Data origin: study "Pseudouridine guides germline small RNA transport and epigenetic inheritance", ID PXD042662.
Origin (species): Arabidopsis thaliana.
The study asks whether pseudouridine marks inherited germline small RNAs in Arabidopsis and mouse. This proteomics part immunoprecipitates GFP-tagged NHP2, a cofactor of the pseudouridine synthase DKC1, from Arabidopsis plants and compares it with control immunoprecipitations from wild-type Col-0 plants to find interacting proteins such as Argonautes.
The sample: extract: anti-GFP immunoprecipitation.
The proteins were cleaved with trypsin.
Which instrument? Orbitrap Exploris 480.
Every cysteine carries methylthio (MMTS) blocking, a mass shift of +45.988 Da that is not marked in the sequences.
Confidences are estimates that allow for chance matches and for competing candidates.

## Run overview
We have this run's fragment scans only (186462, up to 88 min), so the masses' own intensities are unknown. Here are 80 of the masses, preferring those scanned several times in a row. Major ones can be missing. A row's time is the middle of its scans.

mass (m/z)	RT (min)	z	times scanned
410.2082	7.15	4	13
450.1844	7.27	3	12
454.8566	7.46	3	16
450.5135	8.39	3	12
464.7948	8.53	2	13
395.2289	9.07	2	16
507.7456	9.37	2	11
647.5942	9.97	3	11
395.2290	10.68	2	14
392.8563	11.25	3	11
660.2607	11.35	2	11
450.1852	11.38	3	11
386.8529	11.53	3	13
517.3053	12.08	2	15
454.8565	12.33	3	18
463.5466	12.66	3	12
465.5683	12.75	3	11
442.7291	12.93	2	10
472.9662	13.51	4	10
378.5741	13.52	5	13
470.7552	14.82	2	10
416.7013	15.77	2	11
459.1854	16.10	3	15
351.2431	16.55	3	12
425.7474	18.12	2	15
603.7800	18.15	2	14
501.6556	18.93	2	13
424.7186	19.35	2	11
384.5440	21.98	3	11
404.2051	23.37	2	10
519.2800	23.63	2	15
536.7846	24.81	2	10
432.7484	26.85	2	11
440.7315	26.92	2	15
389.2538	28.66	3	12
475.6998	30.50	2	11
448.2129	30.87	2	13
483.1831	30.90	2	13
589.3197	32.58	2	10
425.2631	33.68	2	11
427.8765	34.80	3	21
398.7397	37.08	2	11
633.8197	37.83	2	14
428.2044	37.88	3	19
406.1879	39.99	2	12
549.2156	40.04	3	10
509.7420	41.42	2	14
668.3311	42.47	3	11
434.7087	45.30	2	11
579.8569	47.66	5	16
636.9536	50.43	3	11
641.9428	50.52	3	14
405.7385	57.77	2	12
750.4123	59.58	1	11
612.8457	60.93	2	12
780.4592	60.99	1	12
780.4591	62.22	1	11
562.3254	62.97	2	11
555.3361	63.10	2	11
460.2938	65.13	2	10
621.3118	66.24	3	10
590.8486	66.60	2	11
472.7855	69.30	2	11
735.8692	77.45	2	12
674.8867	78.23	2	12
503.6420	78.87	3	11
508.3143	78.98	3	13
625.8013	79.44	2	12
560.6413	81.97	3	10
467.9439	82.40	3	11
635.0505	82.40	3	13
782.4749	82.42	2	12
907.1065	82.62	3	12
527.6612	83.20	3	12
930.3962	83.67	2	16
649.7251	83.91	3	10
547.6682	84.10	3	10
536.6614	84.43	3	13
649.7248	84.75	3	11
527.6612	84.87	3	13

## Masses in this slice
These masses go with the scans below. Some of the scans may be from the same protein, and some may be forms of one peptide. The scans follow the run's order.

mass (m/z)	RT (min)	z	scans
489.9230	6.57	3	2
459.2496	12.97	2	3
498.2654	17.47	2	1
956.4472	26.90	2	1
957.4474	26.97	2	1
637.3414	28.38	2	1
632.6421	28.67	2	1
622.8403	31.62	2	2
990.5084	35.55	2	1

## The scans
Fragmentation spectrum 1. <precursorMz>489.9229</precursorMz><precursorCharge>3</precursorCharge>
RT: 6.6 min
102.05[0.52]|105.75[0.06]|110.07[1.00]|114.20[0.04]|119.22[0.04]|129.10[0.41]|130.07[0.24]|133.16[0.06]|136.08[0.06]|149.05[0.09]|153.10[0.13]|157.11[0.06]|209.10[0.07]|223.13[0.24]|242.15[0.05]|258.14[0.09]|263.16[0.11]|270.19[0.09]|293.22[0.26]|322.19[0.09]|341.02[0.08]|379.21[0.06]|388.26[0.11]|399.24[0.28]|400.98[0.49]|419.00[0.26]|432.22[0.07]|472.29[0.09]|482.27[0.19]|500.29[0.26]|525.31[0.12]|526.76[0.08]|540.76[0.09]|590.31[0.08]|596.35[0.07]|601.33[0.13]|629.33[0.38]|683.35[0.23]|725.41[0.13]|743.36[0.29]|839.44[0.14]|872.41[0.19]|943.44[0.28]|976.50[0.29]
Candidate: RLETENEAHIQK
Posterior probability: 0.99
From: Mitochondrial ATP synthase D chain-related protein (At2g38580, Q682E1)
What each peak is: 102.05 imm(E), 110.07 imm(H), 209.10 AH internal, 242.15 IQ internal, 258.14 y2-NH3, 263.16 y4++, 270.19 b2, 322.19 AHI internal, 379.21 HIQ internal, 388.26 y3, 399.24 b3, 482.27 b4-H2O, 500.29 b4, 525.31 y4, 526.76 y9-NH3++, 540.76 b9++, 596.35 y5, 601.33 a5, 629.33 b5, 743.36 b6, 839.44 y7, 872.41 b7, 943.44 b8

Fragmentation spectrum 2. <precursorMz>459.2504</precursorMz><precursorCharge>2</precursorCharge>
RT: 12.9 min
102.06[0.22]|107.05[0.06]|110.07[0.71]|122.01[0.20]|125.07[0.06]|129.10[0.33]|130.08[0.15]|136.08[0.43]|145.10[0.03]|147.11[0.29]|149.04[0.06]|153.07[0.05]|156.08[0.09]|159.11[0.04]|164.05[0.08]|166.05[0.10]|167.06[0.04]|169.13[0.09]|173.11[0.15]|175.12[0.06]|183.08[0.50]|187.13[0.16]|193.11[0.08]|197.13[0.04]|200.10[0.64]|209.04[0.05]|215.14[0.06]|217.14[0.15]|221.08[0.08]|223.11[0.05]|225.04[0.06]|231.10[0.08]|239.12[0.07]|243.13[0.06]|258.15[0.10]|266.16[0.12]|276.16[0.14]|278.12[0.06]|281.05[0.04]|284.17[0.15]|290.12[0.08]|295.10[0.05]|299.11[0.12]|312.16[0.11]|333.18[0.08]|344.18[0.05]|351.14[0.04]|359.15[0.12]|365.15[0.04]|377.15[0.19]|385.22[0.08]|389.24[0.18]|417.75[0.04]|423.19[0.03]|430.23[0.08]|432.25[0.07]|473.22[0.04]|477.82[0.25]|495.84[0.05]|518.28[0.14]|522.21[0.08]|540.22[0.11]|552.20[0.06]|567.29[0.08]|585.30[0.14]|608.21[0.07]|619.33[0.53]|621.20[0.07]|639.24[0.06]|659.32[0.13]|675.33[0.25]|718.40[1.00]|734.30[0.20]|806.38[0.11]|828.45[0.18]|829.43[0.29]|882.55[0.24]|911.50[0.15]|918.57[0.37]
Candidate: AQVTELEK
Posterior probability: 0.99
From: Mitochondrial ATP synthase D chain-related protein (At2g38580, Q682E1)
What each peak is: 102.06 imm(E), 129.10 y1-H2O, 147.11 y1, 200.10 b2, 258.15 y2-H2O, 276.16 y2, 344.18 TEL internal, 389.24 y3, 473.22 TELE internal, 518.28 y4, 619.33 y5, 718.40 y6, 828.45 y7-H2O, 829.43 y7-NH3

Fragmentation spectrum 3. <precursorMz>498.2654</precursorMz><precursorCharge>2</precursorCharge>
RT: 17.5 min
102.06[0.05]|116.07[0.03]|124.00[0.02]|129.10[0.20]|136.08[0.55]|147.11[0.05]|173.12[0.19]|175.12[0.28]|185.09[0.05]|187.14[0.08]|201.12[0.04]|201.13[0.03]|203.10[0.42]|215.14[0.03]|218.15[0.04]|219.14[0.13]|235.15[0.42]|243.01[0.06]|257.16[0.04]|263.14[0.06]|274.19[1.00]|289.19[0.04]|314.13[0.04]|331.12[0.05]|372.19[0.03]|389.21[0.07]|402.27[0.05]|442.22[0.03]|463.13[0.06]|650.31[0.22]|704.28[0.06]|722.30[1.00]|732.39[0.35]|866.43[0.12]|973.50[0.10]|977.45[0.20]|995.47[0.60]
Candidate: YVSGADLAAK at M+1
Posterior probability: 0.90
From: Mitochondrial ATP synthase D chain-related protein (At2g38580, Q682E1)
What each peak is: 129.10 y1-H2O, 136.08 imm(Y), 147.11 y1, 201.12 y2-NH3, 218.15 y2, 235.15 a2, 263.14 b2, 289.19 y3, 331.12 SGAD internal, 402.27 y4, 732.39 y8

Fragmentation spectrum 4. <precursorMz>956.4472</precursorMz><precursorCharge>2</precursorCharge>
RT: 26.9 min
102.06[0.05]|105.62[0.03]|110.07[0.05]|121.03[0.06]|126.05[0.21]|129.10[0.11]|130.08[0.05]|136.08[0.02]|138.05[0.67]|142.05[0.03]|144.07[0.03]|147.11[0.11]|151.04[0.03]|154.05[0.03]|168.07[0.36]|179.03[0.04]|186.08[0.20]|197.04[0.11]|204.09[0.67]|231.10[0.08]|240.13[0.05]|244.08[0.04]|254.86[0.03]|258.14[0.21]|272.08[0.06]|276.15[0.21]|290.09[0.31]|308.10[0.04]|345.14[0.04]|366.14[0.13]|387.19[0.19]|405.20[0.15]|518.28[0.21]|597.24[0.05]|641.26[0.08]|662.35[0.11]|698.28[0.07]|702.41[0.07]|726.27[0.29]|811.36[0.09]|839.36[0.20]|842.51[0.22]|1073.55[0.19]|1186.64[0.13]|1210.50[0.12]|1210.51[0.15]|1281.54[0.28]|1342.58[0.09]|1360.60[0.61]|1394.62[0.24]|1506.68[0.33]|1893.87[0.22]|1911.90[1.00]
Candidate: TENEDHIQNEALLEEK
Posterior probability: 0.99
From: Mitochondrial ATP synthase D chain-related protein (At2g38580, Q682E1)
What each peak is: 102.06 imm(E), 110.07 imm(H), 129.10 y1-H2O, 147.11 y1, 231.10 b2, 276.15 y2, 345.14 b3, 387.19 y3-H2O, 405.20 y3, 518.28 y4, 597.24 b10-NH3++, 662.35 y11++, 698.28 a6, 702.41 y6, 726.27 b6, 811.36 a7, 839.36 b7, 1073.55 y9, 1186.64 y10, 1210.50 b10, 1281.54 b11, 1394.62 b12, 1911.90 parent

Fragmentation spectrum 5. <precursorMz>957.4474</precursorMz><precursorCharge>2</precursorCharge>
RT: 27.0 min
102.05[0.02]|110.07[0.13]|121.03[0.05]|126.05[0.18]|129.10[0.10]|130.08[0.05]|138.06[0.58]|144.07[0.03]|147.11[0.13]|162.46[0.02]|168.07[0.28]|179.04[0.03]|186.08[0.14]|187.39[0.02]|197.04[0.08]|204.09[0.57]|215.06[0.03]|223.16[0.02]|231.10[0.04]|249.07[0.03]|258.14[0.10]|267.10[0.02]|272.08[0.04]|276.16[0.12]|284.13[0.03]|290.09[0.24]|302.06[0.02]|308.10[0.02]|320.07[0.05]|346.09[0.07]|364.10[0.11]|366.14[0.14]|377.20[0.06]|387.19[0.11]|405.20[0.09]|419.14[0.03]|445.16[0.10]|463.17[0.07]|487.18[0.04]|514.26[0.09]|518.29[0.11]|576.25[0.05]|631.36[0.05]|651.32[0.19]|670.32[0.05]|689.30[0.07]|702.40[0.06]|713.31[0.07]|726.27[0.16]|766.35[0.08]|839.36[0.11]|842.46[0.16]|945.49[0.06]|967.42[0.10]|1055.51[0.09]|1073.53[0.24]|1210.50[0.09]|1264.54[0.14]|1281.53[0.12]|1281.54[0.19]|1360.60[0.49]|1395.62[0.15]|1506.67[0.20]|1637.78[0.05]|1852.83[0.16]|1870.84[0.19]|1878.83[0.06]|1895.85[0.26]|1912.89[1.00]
Candidate: TENEDHIQNEALLEEK at M+2
Posterior probability: 0.90
From: Mitochondrial ATP synthase D chain-related protein (At2g38580, Q682E1)
What each peak is: 102.05 imm(E), 110.07 imm(H), 129.10 y1-H2O, 147.11 y1, 231.10 b2, 258.14 y2-H2O, 276.16 y2, 387.19 y3-H2O, 405.20 y3, 518.29 y4, 631.36 y5, 689.30 b12-NH3++, 702.40 y6, 726.27 b6, 839.36 b7, 945.49 y8, 1210.50 b10, 1281.53 b11

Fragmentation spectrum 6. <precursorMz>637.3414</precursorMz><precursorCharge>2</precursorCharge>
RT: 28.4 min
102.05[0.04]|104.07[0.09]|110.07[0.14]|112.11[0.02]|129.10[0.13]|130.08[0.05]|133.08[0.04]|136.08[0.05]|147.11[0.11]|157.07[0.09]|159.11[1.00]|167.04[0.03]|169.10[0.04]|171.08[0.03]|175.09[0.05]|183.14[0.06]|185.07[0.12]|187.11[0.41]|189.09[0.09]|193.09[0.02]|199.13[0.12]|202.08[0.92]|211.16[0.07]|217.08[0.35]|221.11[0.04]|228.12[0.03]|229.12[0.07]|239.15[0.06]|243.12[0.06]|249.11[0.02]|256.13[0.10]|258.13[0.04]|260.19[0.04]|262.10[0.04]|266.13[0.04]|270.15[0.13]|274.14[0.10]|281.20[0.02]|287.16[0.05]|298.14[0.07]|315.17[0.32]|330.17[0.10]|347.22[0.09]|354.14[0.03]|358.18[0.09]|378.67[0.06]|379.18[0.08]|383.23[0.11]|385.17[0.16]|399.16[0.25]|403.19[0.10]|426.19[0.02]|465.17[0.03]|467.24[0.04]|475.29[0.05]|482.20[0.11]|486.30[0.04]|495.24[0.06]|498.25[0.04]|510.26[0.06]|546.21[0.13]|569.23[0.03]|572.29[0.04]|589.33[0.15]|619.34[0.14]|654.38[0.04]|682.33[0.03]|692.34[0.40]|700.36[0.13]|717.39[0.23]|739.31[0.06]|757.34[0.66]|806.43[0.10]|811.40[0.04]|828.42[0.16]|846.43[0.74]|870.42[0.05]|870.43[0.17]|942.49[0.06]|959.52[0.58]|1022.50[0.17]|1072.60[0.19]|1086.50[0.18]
Candidate: SNLLEQNQSLK
Posterior probability: 0.99
From: Mitochondrial ATP synthase D chain-related protein (At2g38580, Q682E1)
What each peak is: 102.05 imm(E), 147.11 y1, 202.08 b2, 298.14 b3-NH3, 315.17 b3, 475.29 y4, 589.33 y5, 700.36 y6-NH3, 717.39 y6, 828.42 y7-H2O, 846.43 y7, 942.49 y8-NH3, 959.52 y8, 1072.60 y9

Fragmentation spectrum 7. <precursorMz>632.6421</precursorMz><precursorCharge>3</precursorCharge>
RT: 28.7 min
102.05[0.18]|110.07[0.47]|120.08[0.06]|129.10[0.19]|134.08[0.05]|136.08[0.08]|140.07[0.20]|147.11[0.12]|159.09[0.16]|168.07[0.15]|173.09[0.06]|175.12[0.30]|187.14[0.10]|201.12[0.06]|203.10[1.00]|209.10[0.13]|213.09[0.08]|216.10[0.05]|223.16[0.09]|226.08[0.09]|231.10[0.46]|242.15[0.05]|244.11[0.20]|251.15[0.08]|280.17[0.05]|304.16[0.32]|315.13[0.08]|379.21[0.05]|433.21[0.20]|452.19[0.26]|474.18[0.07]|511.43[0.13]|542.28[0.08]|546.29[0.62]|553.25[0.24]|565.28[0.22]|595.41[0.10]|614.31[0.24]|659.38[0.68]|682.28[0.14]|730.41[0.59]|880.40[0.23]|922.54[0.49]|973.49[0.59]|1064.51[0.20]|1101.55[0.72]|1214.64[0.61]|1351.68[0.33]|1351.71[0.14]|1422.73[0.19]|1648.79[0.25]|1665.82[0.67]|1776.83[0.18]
Candidate: TENEAHIQNEALLEER
Posterior probability: 0.99
From: Mitochondrial ATP synthase D chain-related protein (At2g38580, Q682E1)
What each peak is: 102.05 imm(E), 110.07 imm(H), 175.12 y1, 203.10 a2, 209.10 AH internal, 213.09 b2-H2O, 223.16 HI-CO internal, 231.10 b2, 242.15 IQ internal, 251.15 HI internal, 304.16 y2, 315.13 NEA internal, 433.21 y3, 452.19 NEAH internal, 474.18 b4, 542.28 y9-H2O++, 546.29 y4, 659.38 y5, 682.28 b6, 730.41 y6, 973.49 y8, 1101.55 y9, 1214.64 y10, 1351.71 y11, 1422.73 y12, 1648.79 y14-NH3, 1665.82 y14, 1776.83 y15-H2O

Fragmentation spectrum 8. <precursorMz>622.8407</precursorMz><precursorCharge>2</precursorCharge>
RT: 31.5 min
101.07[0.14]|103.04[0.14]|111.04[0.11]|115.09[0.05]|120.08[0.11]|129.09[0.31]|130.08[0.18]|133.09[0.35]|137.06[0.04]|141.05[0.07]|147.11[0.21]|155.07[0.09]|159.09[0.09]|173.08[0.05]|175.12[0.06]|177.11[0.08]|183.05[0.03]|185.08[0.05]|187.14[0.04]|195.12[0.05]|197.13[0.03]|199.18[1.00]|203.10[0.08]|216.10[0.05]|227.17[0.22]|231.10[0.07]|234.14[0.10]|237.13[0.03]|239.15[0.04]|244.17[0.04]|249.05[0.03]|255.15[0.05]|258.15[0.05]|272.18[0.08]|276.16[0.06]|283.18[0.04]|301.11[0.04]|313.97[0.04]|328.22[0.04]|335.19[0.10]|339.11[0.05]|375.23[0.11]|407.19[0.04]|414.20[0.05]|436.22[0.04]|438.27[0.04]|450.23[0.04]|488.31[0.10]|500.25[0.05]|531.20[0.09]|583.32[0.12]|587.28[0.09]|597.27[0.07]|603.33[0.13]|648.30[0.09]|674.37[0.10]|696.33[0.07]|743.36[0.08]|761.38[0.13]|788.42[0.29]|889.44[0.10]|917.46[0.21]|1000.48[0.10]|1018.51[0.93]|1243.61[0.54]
Candidate: LITENADLVEK
Posterior probability: 0.99
From: Mitochondrial ATP synthase D chain-related protein (At2g38580, Q682E1)
What each peak is: 147.11 y1, 199.18 a2, 203.10 TE-CO internal, 227.17 b2, 231.10 TE internal, 258.15 y2-H2O, 276.16 y2, 301.11 NAD internal, 328.22 b3, 375.23 y3, 414.20 NADL internal, 450.23 y8-H2O++, 488.31 y4, 603.33 y5, 674.37 y6, 788.42 y7, 917.46 y8, 1018.51 y9

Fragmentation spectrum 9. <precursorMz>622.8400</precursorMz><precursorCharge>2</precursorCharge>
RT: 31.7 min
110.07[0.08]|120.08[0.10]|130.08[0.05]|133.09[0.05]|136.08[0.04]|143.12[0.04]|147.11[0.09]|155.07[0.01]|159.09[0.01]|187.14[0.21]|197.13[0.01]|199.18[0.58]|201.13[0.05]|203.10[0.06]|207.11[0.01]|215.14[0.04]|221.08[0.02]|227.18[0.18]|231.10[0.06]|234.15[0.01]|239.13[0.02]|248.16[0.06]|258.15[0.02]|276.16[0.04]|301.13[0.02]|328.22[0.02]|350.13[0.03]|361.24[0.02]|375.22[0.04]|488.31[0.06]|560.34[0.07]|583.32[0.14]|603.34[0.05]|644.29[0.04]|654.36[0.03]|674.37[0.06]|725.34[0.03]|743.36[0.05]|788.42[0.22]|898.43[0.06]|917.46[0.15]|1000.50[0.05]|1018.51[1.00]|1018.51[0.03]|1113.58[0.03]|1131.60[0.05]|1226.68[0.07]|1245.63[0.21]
Same precursor as scan 8 and at about the same time. Recurring here: scan 8's y2, y3, y4, y5, y6, y7, y8 and y9.
Candidate: LITENADLVEK
Posterior probability: 0.99
From: Mitochondrial ATP synthase D chain-related protein (At2g38580, Q682E1)
What each peak is: 147.11 y1, 187.14 IT-CO internal, 197.13 IT-H2O internal, 199.18 a2, 203.10 TE-CO internal, 215.14 IT internal, 227.18 b2, 231.10 TE internal, 258.15 y2-H2O, 276.16 y2, 328.22 b3, 375.22 y3, 488.31 y4, 603.34 y5, 674.37 y6, 788.42 y7, 917.46 y8, 1000.50 y9-H2O, 1018.51 y9, 1113.58 y10-H2O

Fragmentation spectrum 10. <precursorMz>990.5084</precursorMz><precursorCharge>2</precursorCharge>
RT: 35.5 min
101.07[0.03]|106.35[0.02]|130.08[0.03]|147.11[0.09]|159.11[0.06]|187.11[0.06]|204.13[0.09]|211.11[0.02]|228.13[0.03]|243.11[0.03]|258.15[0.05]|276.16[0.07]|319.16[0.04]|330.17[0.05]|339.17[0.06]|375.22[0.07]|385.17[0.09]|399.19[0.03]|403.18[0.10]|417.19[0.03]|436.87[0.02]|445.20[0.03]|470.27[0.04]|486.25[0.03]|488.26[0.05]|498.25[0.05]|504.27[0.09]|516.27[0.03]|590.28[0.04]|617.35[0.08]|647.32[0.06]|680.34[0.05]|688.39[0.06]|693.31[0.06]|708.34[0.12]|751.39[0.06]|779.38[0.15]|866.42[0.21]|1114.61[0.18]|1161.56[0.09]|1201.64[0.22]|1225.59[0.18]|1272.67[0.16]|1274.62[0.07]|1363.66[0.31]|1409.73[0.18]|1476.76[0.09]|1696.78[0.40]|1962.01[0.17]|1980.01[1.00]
Candidate: LNQSQHASPESLAIEVEK
Posterior probability: 0.99
From: Mitochondrial ATP synthase D chain-related protein (At2g38580, Q682E1)
What each peak is: 101.07 imm(Q), 130.08 y1-NH3, 147.11 y1, 211.11 b2-NH3, 228.13 b2, 243.11 NQ internal, 258.15 y2-H2O, 276.16 y2, 330.17 ESL internal, 339.17 b3-NH3, 375.22 y3, 385.17 ASPE internal, 486.25 y4-H2O, 498.25 PESLA internal, 504.27 y4, 590.28 b11++, 617.35 y5, 688.39 y6, 708.34 b6, 779.38 b7, 866.42 b8, 1114.61 y10, 1201.64 y11, 1272.67 y12, 1274.62 b12-H2O, 1363.66 b13, 1409.73 y13, 1476.76 b14, 1980.01 parent

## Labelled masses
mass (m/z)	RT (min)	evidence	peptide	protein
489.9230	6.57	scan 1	RLETENEAHIQK	Mitochondrial ATP synthase D chain-related protein (Q682E1)
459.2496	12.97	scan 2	AQVTELEK	Mitochondrial ATP synthase D chain-related protein (Q682E1)
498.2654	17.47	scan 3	YVSGADLAAK at M+1	Mitochondrial ATP synthase D chain-related protein (Q682E1)
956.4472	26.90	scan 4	TENEDHIQNEALLEEK	Mitochondrial ATP synthase D chain-related protein (Q682E1)
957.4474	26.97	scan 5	TENEDHIQNEALLEEK at M+2	Mitochondrial ATP synthase D chain-related protein (Q682E1)
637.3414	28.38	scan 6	SNLLEQNQSLK	Mitochondrial ATP synthase D chain-related protein (Q682E1)
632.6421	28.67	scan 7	TENEAHIQNEALLEER	Mitochondrial ATP synthase D chain-related protein (Q682E1)
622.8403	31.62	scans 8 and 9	LITENADLVEK	Mitochondrial ATP synthase D chain-related protein (Q682E1)
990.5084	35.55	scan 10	LNQSQHASPESLAIEVEK	Mitochondrial ATP synthase D chain-related protein (Q682E1)

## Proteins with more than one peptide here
- Scans 1, 2, 3, 4, 5, 6, 7, 8, 9 and 10: 8 peptides of Mitochondrial ATP synthase D chain-related protein (At2g38580, Q682E1). These scans cover residues 111-122, 156-171, 177-192, 289-296, 299-309, 348-358, 366-383 and 472-481 of its 482 residues.